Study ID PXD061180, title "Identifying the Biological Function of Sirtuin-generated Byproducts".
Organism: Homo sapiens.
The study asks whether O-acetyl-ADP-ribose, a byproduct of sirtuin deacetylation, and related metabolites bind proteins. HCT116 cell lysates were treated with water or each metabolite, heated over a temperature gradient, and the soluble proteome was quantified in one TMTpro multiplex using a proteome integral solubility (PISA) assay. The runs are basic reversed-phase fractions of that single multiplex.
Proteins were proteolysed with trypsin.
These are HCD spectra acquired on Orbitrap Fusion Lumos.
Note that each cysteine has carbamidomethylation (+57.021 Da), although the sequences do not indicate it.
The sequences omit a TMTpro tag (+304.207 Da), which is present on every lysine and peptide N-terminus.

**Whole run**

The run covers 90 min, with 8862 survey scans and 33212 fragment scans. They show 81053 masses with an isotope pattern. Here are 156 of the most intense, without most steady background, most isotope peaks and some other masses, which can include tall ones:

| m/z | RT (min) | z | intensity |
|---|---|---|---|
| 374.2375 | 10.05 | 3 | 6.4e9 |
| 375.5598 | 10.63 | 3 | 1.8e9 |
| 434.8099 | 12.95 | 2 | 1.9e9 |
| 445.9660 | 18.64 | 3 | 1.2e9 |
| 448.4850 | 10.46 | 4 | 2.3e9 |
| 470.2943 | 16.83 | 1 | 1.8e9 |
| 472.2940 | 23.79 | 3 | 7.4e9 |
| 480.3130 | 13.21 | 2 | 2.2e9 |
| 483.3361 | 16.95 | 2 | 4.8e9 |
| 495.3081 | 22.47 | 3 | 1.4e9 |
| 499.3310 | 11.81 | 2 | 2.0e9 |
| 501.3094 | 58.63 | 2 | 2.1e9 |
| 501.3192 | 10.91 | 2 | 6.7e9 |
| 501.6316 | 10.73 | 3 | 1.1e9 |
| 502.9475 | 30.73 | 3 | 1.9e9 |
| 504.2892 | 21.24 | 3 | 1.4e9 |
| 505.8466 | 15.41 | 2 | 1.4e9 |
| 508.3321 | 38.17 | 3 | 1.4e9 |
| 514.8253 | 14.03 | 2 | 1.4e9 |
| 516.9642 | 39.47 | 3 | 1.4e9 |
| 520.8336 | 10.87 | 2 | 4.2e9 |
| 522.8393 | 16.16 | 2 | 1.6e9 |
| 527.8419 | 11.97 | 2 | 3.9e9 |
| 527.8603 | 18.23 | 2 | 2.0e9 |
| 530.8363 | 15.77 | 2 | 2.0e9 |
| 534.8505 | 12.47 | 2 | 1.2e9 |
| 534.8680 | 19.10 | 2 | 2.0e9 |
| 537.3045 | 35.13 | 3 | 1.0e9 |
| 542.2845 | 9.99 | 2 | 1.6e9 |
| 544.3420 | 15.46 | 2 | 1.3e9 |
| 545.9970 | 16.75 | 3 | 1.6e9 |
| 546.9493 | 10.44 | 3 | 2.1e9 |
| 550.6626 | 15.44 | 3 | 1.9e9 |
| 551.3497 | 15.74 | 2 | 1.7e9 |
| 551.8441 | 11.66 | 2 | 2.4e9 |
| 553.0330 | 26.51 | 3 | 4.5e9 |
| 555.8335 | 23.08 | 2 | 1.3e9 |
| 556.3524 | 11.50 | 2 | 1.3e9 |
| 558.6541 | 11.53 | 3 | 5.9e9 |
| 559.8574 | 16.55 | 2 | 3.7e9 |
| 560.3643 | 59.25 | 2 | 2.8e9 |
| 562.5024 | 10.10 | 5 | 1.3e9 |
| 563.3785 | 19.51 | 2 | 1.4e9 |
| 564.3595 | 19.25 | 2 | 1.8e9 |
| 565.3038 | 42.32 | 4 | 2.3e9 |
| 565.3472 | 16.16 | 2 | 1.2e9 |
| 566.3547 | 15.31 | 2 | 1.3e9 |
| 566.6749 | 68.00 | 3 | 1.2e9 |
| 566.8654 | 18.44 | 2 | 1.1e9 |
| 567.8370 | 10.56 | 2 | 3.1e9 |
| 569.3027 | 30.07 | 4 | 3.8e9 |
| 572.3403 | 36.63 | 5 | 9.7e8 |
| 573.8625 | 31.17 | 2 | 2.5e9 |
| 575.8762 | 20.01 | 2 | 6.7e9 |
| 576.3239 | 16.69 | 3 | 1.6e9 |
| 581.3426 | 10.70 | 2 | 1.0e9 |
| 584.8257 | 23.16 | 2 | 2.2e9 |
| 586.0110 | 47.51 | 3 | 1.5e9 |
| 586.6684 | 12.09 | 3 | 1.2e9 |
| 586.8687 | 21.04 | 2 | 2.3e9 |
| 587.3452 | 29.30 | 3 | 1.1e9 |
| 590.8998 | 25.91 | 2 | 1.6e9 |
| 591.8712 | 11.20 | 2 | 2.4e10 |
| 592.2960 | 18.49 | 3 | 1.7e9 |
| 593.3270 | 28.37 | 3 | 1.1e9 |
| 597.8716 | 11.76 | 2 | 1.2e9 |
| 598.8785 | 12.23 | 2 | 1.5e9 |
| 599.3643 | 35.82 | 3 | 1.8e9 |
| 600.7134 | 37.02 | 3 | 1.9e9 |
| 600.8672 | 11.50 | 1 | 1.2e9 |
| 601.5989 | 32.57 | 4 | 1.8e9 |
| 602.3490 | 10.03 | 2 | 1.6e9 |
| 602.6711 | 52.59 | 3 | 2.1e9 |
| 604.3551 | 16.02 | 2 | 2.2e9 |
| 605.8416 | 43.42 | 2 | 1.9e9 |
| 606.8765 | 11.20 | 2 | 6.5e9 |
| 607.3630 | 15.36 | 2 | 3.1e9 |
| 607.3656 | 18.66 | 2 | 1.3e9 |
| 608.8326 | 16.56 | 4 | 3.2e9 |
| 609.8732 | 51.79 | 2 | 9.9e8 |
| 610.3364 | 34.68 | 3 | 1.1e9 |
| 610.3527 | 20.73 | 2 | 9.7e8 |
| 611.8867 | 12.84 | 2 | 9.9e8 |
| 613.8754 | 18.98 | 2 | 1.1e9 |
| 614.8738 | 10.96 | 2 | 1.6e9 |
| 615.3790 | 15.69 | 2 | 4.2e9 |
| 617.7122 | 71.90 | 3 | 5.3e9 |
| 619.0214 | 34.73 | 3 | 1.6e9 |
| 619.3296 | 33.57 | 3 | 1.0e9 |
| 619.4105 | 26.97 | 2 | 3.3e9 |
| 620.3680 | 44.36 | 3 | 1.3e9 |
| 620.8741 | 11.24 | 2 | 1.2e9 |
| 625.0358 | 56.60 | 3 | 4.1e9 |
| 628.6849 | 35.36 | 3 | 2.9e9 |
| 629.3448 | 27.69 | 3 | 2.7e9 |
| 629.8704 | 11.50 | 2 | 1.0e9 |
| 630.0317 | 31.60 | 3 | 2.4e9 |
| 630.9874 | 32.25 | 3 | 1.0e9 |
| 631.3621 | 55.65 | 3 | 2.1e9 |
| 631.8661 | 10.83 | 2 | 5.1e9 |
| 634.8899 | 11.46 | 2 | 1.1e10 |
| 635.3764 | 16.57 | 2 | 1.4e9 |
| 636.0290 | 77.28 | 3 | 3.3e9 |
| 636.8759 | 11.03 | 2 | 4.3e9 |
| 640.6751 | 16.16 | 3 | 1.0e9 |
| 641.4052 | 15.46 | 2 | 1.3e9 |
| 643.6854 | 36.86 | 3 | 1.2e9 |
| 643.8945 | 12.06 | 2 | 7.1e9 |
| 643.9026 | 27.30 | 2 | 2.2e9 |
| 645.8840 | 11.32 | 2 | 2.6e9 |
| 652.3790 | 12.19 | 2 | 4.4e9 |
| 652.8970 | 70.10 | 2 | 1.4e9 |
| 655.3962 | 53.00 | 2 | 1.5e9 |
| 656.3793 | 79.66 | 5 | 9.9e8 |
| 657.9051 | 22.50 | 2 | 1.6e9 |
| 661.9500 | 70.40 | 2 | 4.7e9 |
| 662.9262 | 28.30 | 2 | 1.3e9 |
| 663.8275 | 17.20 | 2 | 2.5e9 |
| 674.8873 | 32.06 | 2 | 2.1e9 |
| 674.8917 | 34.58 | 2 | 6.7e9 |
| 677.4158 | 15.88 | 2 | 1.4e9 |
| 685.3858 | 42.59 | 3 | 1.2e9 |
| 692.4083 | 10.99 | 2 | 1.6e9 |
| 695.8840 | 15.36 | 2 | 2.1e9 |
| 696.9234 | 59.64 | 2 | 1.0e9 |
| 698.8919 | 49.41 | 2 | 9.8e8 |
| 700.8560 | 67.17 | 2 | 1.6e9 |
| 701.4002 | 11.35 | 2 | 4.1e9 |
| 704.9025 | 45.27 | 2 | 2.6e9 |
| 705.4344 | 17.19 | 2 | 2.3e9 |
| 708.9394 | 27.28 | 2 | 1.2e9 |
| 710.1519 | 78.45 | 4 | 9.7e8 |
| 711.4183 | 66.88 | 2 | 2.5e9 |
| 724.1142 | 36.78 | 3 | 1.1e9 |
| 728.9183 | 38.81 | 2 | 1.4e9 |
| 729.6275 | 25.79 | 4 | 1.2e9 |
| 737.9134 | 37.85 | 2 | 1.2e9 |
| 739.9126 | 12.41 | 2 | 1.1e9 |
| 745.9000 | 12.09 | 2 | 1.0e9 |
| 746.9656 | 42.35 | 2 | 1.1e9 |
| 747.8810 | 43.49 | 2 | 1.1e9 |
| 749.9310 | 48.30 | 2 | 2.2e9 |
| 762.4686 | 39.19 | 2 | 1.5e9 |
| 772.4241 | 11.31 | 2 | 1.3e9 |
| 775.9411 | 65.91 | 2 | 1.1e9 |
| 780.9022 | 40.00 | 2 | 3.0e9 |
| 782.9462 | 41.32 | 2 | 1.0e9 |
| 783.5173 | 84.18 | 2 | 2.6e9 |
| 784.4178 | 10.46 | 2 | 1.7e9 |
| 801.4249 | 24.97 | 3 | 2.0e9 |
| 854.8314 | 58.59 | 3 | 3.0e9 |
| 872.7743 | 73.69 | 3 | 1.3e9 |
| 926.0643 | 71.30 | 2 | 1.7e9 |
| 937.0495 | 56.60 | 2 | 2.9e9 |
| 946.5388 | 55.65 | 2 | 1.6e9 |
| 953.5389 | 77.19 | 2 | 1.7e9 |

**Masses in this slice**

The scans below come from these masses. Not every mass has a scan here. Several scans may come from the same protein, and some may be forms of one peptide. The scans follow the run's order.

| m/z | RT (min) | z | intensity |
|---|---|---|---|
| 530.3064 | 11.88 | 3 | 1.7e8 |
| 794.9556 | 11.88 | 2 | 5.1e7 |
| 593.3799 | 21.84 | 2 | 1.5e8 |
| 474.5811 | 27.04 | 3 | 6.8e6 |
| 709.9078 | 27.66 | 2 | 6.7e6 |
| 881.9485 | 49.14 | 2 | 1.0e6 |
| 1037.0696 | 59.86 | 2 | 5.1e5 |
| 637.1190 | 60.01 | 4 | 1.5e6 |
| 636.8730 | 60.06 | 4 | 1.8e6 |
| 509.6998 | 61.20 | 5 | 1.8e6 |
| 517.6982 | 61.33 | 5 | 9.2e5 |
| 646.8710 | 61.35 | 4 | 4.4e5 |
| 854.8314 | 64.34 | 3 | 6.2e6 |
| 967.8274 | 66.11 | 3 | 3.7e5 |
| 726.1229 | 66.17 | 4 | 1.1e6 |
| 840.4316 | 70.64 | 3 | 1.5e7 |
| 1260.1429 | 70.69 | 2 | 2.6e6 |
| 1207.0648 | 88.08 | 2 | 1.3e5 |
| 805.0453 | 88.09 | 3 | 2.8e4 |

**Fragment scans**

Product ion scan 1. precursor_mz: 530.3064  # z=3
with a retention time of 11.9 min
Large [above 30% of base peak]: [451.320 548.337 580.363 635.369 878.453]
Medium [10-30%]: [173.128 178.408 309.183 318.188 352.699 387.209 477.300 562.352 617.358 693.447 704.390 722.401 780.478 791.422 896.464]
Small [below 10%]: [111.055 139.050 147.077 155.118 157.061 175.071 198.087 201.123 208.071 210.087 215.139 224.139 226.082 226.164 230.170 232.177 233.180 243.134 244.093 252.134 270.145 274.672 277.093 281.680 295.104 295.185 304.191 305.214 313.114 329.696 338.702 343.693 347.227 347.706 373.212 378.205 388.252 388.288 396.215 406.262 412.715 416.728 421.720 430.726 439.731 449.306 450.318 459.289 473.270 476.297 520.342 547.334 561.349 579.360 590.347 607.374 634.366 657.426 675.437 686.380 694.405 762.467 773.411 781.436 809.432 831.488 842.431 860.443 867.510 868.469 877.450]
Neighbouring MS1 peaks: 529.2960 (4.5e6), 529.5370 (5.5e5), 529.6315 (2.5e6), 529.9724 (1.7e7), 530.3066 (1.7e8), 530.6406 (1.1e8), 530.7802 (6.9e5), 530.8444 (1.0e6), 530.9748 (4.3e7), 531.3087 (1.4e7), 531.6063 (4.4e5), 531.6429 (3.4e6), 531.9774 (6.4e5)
Assigned peaks: 451.320 = y1, 226.164 = y1++, 580.363 = y2, 693.447 = y3, 347.227 = y3++, 780.478 = y4, 867.510 = y5, 406.262 = b1, 477.300 = b2, 548.337 = b3, 635.369 = b4, 722.401 = b5, 809.432 = b6, 896.464 = b7, 562.352 = y2-H2O, 281.680 = y2-H2O++, 675.437 = y3-H2O, 762.467 = y4-H2O, 459.289 = b2-H2O, 617.358 = b4-H2O, 704.390 = b5-H2O, 791.422 = b6-H2O, 878.453 = b7-H2O, 449.306 = a2, 520.342 = a3, 607.374 = a4, 694.405 = a5, 781.436 = a6, 868.469 = a7, 147.077 = SS-CO internal, 157.061 = SS-H2O internal, 173.128 = SL-CO internal, 175.071 = SS internal, 201.123 = SL internal, 215.139 = LE-CO internal, 243.134 = LE internal, 305.214 = intact tag
Suggested sequence: TAASSSSLEK - 99%
Protein: Actin, cytoplasmic 2 (ACTG1, P63261) (or a close relative)

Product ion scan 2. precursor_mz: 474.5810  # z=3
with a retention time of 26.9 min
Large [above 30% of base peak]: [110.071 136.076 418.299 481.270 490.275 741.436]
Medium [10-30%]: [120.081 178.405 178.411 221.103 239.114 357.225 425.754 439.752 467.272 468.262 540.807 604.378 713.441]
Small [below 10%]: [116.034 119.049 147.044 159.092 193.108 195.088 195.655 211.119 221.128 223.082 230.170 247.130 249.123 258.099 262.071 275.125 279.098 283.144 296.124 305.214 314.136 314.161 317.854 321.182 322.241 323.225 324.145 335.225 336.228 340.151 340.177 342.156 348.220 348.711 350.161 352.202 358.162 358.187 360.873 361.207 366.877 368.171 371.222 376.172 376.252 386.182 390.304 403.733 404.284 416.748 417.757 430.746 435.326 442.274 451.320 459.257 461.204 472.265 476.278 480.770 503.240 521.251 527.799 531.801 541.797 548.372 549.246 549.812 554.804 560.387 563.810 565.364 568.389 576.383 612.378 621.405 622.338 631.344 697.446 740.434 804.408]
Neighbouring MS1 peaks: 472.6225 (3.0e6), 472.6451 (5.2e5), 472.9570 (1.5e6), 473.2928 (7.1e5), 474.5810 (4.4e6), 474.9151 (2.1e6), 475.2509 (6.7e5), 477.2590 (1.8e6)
Assigned peaks: 296.124 = y2, 418.299 = b1, 604.378 = b2, 741.436 = b3, 371.222 = b3++, 439.752 = b4++, 490.275 = b5++, 563.810 = b6++, 116.034 = y1-NH3, 279.098 = y2-NH3, 430.746 = b4-H2O++, 481.270 = b5-H2O++, 554.804 = b6-H2O++, 390.304 = a1, 576.383 = a2, 713.441 = a3, 211.119 = HT-CO internal, 221.103 = HT-H2O internal, 221.128 = TF-CO internal, 239.114 = HT internal, 247.130 = HH-CO internal, 249.123 = TF internal, 275.125 = HH internal, 324.145 = WH internal, 358.162 = HHT-H2O internal, 368.171 = HTF-H2O internal, 376.172 = HHT internal, 386.182 = HTF internal, 461.204 = WHH internal, 549.246 = HTFY internal, 110.071 = immonium H, 120.081 = immonium F, 136.076 = immonium Y, 159.092 = immonium W, 305.214 = intact tag
Suggested sequence: IWHHTFYN - 95%
Protein: Actin, cytoplasmic 2 (ACTG1, P63261) (or a close relative)

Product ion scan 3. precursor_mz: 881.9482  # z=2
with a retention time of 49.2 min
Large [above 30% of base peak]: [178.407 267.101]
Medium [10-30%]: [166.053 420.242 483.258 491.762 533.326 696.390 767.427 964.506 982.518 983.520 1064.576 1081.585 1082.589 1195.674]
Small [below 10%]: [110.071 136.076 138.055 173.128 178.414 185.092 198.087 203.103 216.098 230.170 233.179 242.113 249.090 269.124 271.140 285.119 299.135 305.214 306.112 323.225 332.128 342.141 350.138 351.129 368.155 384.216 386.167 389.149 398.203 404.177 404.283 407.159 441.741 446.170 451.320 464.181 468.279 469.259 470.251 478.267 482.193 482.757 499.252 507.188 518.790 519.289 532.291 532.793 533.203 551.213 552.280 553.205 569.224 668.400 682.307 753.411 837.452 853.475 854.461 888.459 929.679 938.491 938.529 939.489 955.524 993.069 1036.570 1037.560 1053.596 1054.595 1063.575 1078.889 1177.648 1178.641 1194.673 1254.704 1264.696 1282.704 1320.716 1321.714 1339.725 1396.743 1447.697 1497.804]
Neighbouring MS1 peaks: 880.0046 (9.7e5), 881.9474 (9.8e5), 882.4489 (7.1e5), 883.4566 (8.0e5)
Assigned peaks: 166.053 = y1, 267.101 = y2, 482.193 = y5, 569.224 = y6, 682.307 = y7, 420.242 = b1, 533.326 = b2, 696.390 = b3, 767.427 = b4, 982.518 = b6, 1081.585 = b7, 1194.673 = b8, 203.103 = y2-CH4SO, 249.090 = y2-H2O, 350.138 = y3-H2O, 407.159 = y4-H2O, 464.181 = y5-H2O, 551.213 = y6-H2O, 964.506 = b6-H2O, 1063.575 = b7-H2O, 1177.648 = b8-NH3, 1320.716 = b10-H2O, 668.400 = a3, 1053.596 = a7, 198.087 = NT-H2O internal, 216.098 = NT internal, 136.076 = immonium Y, 305.214 = intact tag, 1082.589 = b7 isotope, 1321.714 = b10-H2O isotope
Suggested sequence: DLYANTVLSGGTTM[Oxidation] - 99%
Protein: Actin, cytoplasmic 2 (ACTG1, P63261) (or a close relative)

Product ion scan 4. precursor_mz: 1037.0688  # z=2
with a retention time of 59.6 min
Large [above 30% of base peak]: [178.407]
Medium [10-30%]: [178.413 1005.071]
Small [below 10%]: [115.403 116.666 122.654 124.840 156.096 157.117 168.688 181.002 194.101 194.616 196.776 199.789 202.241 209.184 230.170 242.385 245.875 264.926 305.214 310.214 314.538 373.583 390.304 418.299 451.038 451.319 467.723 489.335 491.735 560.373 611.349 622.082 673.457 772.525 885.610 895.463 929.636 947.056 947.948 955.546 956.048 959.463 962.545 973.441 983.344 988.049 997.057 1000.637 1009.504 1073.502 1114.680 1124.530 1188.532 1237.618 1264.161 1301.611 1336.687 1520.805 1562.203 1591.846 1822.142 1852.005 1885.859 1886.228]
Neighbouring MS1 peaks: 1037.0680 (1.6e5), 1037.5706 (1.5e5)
Assigned peaks: 451.319 = y1, 611.349 = y2, 959.463 = y6, 1073.502 = y7, 1188.532 = y8, 1301.611 = y9, 418.299 = b1, 489.335 = b2, 560.373 = b3, 673.457 = b4, 772.525 = b5, 885.610 = b6, 1000.637 = b7, 1114.680 = b8, 895.463 = y6-CH4SO, 1009.504 = y7-CH4SO, 1124.530 = y8-CH4SO, 1237.618 = y9-CH4SO, 1336.687 = y10-CH4SO, 1520.805 = y12-CH4SO, 1591.846 = y13-CH4SO, 390.304 = a1, 1005.071 = parent-CH4SO++, 305.214 = intact tag
Suggested sequence: IAALVIDNGSGM[Oxidation]CK - 99%
Protein: Actin, cytoplasmic 2 (ACTG1, P63261)

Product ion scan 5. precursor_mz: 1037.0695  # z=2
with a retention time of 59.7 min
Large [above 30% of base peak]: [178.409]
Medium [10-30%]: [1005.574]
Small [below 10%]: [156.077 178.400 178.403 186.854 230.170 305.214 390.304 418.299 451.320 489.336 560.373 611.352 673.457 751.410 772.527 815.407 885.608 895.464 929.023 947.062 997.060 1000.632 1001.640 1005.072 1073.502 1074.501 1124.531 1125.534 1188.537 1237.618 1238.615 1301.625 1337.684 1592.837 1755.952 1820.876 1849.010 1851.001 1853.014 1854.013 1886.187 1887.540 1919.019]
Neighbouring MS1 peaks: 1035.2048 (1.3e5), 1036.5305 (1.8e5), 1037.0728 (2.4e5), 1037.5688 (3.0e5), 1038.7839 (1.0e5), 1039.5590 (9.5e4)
Same precursor as scan 4 and at about the same time. The peaks in common include that scan's b5, b6, b7, y1, y2, y7, y8 and y9.
Assigned peaks: 451.320 = y1, 611.352 = y2, 815.407 = y4, 1073.502 = y7, 1188.537 = y8, 1301.625 = y9, 418.299 = b1, 489.336 = b2, 560.373 = b3, 673.457 = b4, 772.527 = b5, 885.608 = b6, 1000.632 = b7, 751.410 = y4-CH4SO, 895.464 = y6-CH4SO, 1124.531 = y8-CH4SO, 1237.618 = y9-CH4SO, 390.304 = a1, 1005.072 = parent-CH4SO++, 305.214 = intact tag, 1001.640 = b7 isotope, 1074.501 = y7 isotope, 1125.534 = y8-CH4SO isotope, 1238.615 = y9-CH4SO isotope
Suggested sequence: IAALVIDNGSGM[Oxidation]CK - 99%
Protein: Actin, cytoplasmic 2 (ACTG1, P63261)

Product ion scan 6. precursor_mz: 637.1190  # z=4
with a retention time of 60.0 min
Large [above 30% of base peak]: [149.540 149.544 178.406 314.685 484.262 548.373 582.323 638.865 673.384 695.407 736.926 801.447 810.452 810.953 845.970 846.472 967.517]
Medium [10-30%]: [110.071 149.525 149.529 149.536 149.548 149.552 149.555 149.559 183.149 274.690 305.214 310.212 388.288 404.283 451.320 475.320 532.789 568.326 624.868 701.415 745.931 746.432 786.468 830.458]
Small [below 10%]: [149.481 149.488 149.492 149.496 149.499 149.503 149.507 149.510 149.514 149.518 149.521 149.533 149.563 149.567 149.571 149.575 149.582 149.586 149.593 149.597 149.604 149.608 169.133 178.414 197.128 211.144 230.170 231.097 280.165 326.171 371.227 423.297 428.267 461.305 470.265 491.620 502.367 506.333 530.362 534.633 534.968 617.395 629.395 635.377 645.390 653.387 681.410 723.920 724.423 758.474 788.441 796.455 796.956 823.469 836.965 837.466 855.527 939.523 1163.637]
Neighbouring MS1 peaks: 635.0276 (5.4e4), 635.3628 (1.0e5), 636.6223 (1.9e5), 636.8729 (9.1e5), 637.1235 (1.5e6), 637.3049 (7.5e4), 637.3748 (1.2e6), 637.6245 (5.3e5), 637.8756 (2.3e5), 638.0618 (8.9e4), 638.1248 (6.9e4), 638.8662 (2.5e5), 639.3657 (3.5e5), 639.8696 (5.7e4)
Assigned peaks: 451.320 = y1, 548.373 = y2, 274.690 = y2++, 645.390 = y3, 758.474 = y4, 855.527 = y5, 428.267 = y5++, 635.377 = y9++, 404.283 = b1, 475.320 = b2, 701.415 = b4, 830.458 = b5, 967.517 = b6, 484.262 = b6++, 532.789 = b7++, 1163.637 = b8, 582.323 = b8++, 638.865 = b9++, 695.407 = b10++, 745.931 = b11++, 810.452 = b12++, 845.970 = b13++, 530.362 = y2-H2O, 314.685 = y3-NH3++, 371.227 = y4-NH3++, 736.926 = b11-H2O++, 801.447 = b12-H2O++, 836.965 = b13-H2O++, 939.523 = a6, 169.133 = PV-CO internal, 183.149 = PL-CO internal, 197.128 = PV internal, 211.144 = PL internal, 231.097 = TE internal, 310.212 = PVL internal, 423.297 = PVLL internal, 653.387 = PVLLTE internal, 110.071 = immonium H, 305.214 = intact tag, 746.432 = b11++ isotope, 810.953 = b12++ isotope, 837.466 = b13-H2O++ isotope, 846.472 = b13++ isotope
Suggested sequence: VAPEEHPVLLTEAPLN[Ammonia-loss]PK - 75%; alternatively another sequence or form - 25%
Protein: Actin, cytoplasmic 2 (ACTG1, P63261) (or a close relative), if the peptide is right

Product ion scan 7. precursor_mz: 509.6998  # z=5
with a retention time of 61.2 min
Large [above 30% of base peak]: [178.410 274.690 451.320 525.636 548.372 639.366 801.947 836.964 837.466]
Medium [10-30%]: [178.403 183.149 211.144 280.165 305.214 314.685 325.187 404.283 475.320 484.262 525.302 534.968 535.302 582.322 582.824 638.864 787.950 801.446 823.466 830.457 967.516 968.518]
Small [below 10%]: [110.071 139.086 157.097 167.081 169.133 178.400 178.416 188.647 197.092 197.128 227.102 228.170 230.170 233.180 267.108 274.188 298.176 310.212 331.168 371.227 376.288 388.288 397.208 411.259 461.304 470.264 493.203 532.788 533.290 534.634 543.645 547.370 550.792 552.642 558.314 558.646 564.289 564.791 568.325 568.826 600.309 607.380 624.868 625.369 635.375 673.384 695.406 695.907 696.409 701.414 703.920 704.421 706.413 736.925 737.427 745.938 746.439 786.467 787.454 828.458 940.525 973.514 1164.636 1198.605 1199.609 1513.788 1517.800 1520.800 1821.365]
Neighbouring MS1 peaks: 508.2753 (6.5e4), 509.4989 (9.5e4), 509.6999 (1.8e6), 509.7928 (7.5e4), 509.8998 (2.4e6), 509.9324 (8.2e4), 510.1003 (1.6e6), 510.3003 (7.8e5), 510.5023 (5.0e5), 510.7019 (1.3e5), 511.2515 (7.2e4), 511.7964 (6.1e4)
Assigned peaks: 451.320 = y1, 548.372 = y2, 274.690 = y2++, 404.283 = b1, 475.320 = b2, 701.414 = b4, 830.457 = b5, 967.516 = b6, 484.262 = b6++, 532.788 = b7++, 582.322 = b8++, 638.864 = b9++, 695.406 = b10++, 736.925 = b11++, 801.446 = b12++, 836.964 = b13++, 376.288 = a1, 310.212 = PVL internal, 325.187 = PLN internal, 397.208 = LT[Dehydrated]EA internal, 493.203 = PEEH internal, 635.375 = PVLLT[Dehydrated]E internal, 110.071 = immonium H, 305.214 = intact tag, 533.290 = b7++ isotope, 582.824 = b8++ isotope, 695.907 = b10++ isotope, 696.409 = b10++ 2nd isotope, 968.518 = b6 isotope
Suggested sequence: VAPEEHPVLLT[Dehydrated]EAPLNPK - 80%; alternatively VAPEEHPVLLTE[Dehydrated]APLNPK - 10%
The doubt is over which residue is modified.
Protein: Actin, cytoplasmic 2 (ACTG1, P63261) (or a close relative)

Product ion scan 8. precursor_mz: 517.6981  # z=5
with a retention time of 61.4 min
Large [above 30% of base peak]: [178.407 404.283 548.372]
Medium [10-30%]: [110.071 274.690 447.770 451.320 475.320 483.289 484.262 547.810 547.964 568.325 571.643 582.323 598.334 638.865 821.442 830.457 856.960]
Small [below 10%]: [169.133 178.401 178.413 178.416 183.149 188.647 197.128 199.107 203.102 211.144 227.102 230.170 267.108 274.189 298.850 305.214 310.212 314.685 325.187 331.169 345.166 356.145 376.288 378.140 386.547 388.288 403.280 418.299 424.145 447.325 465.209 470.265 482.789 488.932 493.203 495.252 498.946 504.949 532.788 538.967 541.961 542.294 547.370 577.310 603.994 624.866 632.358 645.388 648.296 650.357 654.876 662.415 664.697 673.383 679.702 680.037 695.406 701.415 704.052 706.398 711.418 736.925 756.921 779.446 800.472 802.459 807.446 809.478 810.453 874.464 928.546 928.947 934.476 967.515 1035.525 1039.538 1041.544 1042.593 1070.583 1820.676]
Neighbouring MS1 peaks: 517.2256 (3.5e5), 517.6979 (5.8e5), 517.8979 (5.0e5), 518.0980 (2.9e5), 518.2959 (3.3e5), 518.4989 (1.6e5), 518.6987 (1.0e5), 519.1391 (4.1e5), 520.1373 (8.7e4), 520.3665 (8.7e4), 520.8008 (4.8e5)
Assigned peaks: 451.320 = y1, 548.372 = y2, 274.690 = y2++, 662.415 = y3, 547.810 = y7++, 598.334 = y8++, 654.876 = y9++, 711.418 = y10++, 809.478 = y12++, 704.052 = y16+++, 404.283 = b1, 475.320 = b2, 701.415 = b4, 830.457 = b5, 967.515 = b6, 484.262 = b6++, 532.788 = b7++, 582.323 = b8++, 638.865 = b9++, 695.406 = b10++, 821.442 = b12++, 856.960 = b13++, 645.388 = y3-NH3, 800.472 = y12-H2O++, 736.925 = b11-H2O++, 376.288 = a1, 447.325 = a2, 802.459 = a5, 169.133 = PV-CO internal, 183.149 = PL-CO internal, 197.128 = PV internal, 199.107 = PE-CO internal, 211.144 = PL internal, 227.102 = PE internal, 267.108 = EH internal, 310.212 = PVL internal, 325.187 = PLN internal, 356.145 = PEE internal, 493.203 = PEEH internal, 110.071 = immonium H, 305.214 = intact tag
Suggested sequence: VAPEEHPVLLTEAPLNPK with a sodium ion in place of a proton (+21.982 Da); the site is not settled - 90%
Protein: Actin, cytoplasmic 2 (ACTG1, P63261) (or a close relative)

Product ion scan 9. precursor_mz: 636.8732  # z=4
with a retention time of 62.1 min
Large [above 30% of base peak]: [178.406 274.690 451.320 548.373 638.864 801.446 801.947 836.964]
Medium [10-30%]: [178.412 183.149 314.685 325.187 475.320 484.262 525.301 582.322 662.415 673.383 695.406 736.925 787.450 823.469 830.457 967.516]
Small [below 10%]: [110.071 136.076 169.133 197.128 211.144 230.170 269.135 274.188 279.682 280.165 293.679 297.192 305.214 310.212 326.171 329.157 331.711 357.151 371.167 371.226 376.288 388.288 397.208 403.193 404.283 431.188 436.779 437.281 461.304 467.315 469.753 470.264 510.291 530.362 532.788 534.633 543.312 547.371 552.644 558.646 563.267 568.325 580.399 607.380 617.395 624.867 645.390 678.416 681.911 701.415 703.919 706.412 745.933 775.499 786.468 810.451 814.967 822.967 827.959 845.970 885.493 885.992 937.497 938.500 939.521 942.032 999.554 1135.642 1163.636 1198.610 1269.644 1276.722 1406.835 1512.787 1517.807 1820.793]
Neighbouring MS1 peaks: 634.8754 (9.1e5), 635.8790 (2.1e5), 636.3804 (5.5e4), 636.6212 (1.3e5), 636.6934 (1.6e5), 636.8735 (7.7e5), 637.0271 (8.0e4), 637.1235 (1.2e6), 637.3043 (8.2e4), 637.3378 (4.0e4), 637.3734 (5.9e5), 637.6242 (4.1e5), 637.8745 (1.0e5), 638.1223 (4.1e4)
Assigned peaks: no assignments
Suggested sequence: not identified

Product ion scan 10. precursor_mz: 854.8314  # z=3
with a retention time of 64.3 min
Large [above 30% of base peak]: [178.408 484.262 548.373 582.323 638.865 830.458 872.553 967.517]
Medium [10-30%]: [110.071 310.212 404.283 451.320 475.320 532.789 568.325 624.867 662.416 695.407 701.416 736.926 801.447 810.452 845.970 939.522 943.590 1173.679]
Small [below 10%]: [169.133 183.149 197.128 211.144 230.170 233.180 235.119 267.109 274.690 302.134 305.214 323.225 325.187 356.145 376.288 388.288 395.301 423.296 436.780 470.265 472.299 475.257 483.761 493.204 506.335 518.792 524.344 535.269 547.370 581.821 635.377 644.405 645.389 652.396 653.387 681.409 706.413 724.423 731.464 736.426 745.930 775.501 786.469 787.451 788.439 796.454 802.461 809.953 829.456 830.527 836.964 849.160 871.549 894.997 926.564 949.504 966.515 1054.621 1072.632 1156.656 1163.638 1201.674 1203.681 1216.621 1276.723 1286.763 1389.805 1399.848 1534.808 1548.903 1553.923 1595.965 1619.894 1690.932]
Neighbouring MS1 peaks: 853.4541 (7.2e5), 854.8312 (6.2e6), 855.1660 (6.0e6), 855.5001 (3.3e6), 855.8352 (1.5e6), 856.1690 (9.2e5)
Compared with scan 8, the neutral mass is about 21.98 Da lighter. The peaks in common include scan 8's b7++, b8++, b9++, b10++, y1, y2, y2++ and y3. Shifted by that mass, divided by the ion's charge: scan 8's b12++ to 810.452, b13++ to 845.970.
Assigned peaks: 451.320 = y1, 548.373 = y2, 274.690 = y2++, 662.416 = y3, 775.501 = y4, 872.553 = y5, 436.780 = y5++, 943.590 = y6, 472.299 = y6++, 1072.632 = y7, 1173.679 = y8, 1286.763 = y9, 1399.848 = y10, 1595.965 = y12, 404.283 = b1, 475.320 = b2, 701.416 = b4, 830.458 = b5, 967.517 = b6, 484.262 = b6++, 532.789 = b7++, 1163.638 = b8, 582.323 = b8++, 1276.723 = b9, 638.865 = b9++, 1389.805 = b10, 695.407 = b10++, 745.930 = b11++, 1619.894 = b12, 810.452 = b12++, 1690.932 = b13, 845.970 = b13++, 644.405 = y3-H2O, 645.389 = y3-NH3, 926.564 = y6-NH3, 1054.621 = y7-H2O, 1156.656 = y8-NH3, 635.377 = y9-NH3++, 949.504 = b6-H2O, 475.257 = b6-H2O++, 736.926 = b11-H2O++, 801.447 = b12-H2O++, 836.964 = b13-H2O++, 376.288 = a1, 802.461 = a5, 939.522 = a6, 849.160 = parent-NH3+++, 169.133 = PV-CO internal, 183.149 = PL-CO internal, 197.128 = PV internal, 211.144 = PL internal, 235.119 = HP internal, 267.109 = EH internal, 302.134 = TEA internal, 310.212 = PVL internal, 325.187 = PLN internal, 356.145 = PEE internal, 423.296 = PVLL internal, 493.204 = PEEH internal, 524.344 = PVLLT internal, 653.387 = PVLLTE internal, 110.071 = immonium H, 305.214 = intact tag
Suggested sequence: VAPEEHPVLLTEAPLNPK - 99%
Protein: Actin, cytoplasmic 2 (ACTG1, P63261) (or a close relative)

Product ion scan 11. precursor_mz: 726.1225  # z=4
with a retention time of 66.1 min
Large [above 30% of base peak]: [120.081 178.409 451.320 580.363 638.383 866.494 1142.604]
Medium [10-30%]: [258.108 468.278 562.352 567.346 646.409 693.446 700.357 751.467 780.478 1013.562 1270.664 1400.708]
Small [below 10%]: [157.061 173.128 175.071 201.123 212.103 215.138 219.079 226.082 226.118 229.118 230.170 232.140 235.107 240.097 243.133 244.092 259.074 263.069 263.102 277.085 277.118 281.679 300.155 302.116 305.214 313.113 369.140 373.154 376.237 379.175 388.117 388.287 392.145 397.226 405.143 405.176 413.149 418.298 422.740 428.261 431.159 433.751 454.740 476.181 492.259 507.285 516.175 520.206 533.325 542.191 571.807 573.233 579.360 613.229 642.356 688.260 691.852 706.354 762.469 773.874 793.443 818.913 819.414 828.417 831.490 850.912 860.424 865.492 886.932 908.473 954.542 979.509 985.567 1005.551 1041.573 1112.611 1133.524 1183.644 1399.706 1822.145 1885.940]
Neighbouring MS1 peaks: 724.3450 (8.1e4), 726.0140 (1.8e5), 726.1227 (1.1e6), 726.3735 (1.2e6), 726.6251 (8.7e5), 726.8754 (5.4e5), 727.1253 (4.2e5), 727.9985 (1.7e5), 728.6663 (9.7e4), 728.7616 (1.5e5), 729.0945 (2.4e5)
Relative to scan 1, this peptide measures about 1312.56 Da heavier. Recurring here: scan 1's y1, y2, y3 and y4.
Assigned peaks: 451.320 = y1, 580.363 = y2, 693.446 = y3, 780.478 = y4, 954.542 = y6, 1041.573 = y7, 1112.611 = y8, 1183.644 = y9, 468.278 = b1, 567.346 = b2, 638.383 = b3, 751.467 = b4, 866.494 = b5, 1013.562 = b6, 1142.604 = b7, 1270.664 = b8, 1399.706 = b9, 562.352 = y2-H2O, 281.679 = y2-H2O++, 762.469 = y4-H2O, 985.567 = a6, 157.061 = SS-H2O internal, 173.128 = SL-CO internal, 175.071 = SS internal, 201.123 = SL internal, 215.138 = LE-CO internal, 219.079 = M[Oxidation]A internal, 229.118 = LD internal, 235.107 = DF-CO internal, 240.097 = EQ-H2O internal, 243.133 = LE internal, 258.108 = EQ internal, 259.074 = EM[Oxidation]-H2O internal, 263.102 = DF internal, 277.085 = EM[Oxidation] internal, 277.118 = FE internal, 300.155 = ALD internal, 392.145 = DFE internal, 405.143 = QEM[Oxidation] internal, 405.176 = FEQ internal, 476.181 = QEM[Oxidation]A internal, 520.206 = DFEQ internal, 120.081 = immonium F, 305.214 = intact tag, 1400.708 = b9 isotope
Suggested sequence: YVALDFEQEM[Oxidation]ATAASSSSLEK - 99%
Protein: Actin, cytoplasmic 2 (ACTG1, P63261) (or a close relative)

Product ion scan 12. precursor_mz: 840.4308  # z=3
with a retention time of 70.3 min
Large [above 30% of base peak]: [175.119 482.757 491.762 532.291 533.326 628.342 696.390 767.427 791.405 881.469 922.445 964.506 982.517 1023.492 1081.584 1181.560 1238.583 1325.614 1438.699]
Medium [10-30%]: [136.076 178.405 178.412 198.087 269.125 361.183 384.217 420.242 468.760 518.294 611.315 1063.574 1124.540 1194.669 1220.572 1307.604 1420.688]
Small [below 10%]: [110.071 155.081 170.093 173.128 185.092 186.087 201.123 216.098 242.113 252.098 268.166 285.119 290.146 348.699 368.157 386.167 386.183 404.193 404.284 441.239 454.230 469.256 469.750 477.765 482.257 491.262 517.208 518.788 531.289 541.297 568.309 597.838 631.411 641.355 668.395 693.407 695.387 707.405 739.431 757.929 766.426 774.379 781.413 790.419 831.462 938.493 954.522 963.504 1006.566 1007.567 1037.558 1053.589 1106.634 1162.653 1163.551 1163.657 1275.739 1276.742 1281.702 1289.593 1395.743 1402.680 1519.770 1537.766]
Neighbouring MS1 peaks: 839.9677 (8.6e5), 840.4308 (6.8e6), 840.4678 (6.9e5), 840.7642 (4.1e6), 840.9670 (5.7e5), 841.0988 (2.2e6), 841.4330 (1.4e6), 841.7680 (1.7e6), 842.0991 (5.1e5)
Compared with scan 3, this peptide measures about 756.39 Da heavier. The peaks in common include scan 3's b1, b2, b3, b4, b6, b7 and b8. Moved by the same mass: scan 3's y1 to 922.445 (y8 here), y2 to 1023.492 (y9 here), y5 to 1238.583 (y12 here), y6 to 1325.614 (y13 here), y7 to 1438.699 (y14 here).
Assigned peaks: 175.119 = y1, 290.146 = y2, 361.183 = y3, 531.289 = y5, 628.342 = y6, 791.405 = y7, 922.445 = y8, 1023.492 = y9, 1124.540 = y10, 1181.560 = y11, 1238.583 = y12, 1325.614 = y13, 1438.699 = y14, 1537.766 = y15, 420.242 = b1, 533.326 = b2, 696.390 = b3, 767.427 = b4, 881.469 = b5, 982.517 = b6, 1081.584 = b7, 1194.669 = b8, 1281.702 = b9, 1395.743 = b11, 611.315 = y6-NH3, 774.379 = y7-NH3, 1163.551 = y11-H2O, 1220.572 = y12-H2O, 1307.604 = y13-H2O, 1420.688 = y14-H2O, 1519.770 = y15-H2O, 964.506 = b6-H2O, 1063.574 = b7-H2O, 668.395 = a3, 739.431 = a4, 954.522 = a6, 1053.589 = a7, 155.081 = PG internal, 173.128 = TV-CO internal, 186.087 = AN internal, 198.087 = NT-H2O internal, 201.123 = TV internal, 216.098 = NT internal, 268.166 = PGI internal, 454.230 = PGIAD internal, 136.076 = immonium Y
Suggested sequence: DLYANTVLSGGTTMYPGIADR - 99%
Protein: Actin, cytoplasmic 2 (ACTG1, P63261) (or a close relative)

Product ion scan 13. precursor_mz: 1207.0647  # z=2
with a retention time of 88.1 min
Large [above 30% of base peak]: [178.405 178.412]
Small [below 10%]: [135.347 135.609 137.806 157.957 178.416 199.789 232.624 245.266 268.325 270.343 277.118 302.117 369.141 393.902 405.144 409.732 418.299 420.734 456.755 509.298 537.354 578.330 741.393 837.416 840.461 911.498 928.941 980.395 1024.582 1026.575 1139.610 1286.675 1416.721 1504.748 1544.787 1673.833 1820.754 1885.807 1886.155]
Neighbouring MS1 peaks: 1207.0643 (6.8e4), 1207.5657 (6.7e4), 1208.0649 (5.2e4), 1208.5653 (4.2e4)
Assigned peaks: 418.299 = b1, 578.330 = b2, 741.393 = b3, 840.461 = b4, 911.498 = b5, 1024.582 = b6, 1139.610 = b7, 1286.675 = b8, 980.395 = y10-H2O
Suggested sequence: LCYVALDFEQEM[Oxidation]ATAASSS - 90%
Protein: Actin, cytoplasmic 2 (ACTG1, P63261) (or a close relative)

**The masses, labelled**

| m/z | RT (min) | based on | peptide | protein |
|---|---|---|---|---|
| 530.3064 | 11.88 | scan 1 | TAASSSSLEK | ACTG1 (or a close relative) |
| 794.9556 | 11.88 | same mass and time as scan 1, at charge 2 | TAASSSSLEK | ACTG1 (or a close relative) |
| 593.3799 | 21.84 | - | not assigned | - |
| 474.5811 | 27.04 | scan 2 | IWHHTFYN | ACTG1 (or a close relative) |
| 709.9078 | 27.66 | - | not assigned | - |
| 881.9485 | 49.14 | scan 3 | DLYANTVLSGGTTM[Oxidation] | ACTG1 (or a close relative) |
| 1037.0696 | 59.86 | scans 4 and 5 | IAALVIDNGSGM[Oxidation]CK | ACTG1 |
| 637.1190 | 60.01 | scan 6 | VAPEEHPVLLTEAPLN[Ammonia-loss]PK (uncertain) | ACTG1 (or a close relative), if the peptide is right |
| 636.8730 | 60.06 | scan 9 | not assigned | - |
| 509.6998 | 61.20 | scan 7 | VAPEEHPVLLT[Dehydrated]EAPLNPK (site uncertain) | ACTG1 (or a close relative) |
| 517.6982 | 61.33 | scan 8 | VAPEEHPVLLTEAPLNPK + a sodium ion in place of a proton (+21.982 Da) (site open) | ACTG1 (or a close relative) |
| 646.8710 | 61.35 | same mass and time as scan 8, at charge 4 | VAPEEHPVLLTEAPLNPK with a sodium ion in place of a proton (+21.982 Da); the site is not settled | ACTG1 (or a close relative) |
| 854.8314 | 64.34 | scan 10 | VAPEEHPVLLTEAPLNPK | ACTG1 (or a close relative) |
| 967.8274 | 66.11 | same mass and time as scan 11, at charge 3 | YVALDFEQEM[Oxidation]ATAASSSSLEK | ACTG1 (or a close relative) |
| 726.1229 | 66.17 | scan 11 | YVALDFEQEM[Oxidation]ATAASSSSLEK | ACTG1 (or a close relative) |
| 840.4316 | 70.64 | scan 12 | DLYANTVLSGGTTMYPGIADR | ACTG1 (or a close relative) |
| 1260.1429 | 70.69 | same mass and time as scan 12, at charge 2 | DLYANTVLSGGTTMYPGIADR | ACTG1 (or a close relative) |
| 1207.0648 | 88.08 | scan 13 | LCYVALDFEQEM[Oxidation]ATAASSS | ACTG1 (or a close relative) |
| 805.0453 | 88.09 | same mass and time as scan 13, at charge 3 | LCYVALDFEQEM[Oxidation]ATAASSS | ACTG1 (or a close relative) |

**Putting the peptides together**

- Scans 1, 2, 3, 4, 5, 7, 8, 10, 11, 12 and 13: 8 peptides of Actin, cytoplasmic 2 (ACTG1, P63261). These scans cover residues 5-18, 85-92, 96-113, 216-238 and 292-312 of its 375 residues. 7 of the peptides could also come from a close relative. Scan 6 may belong here too.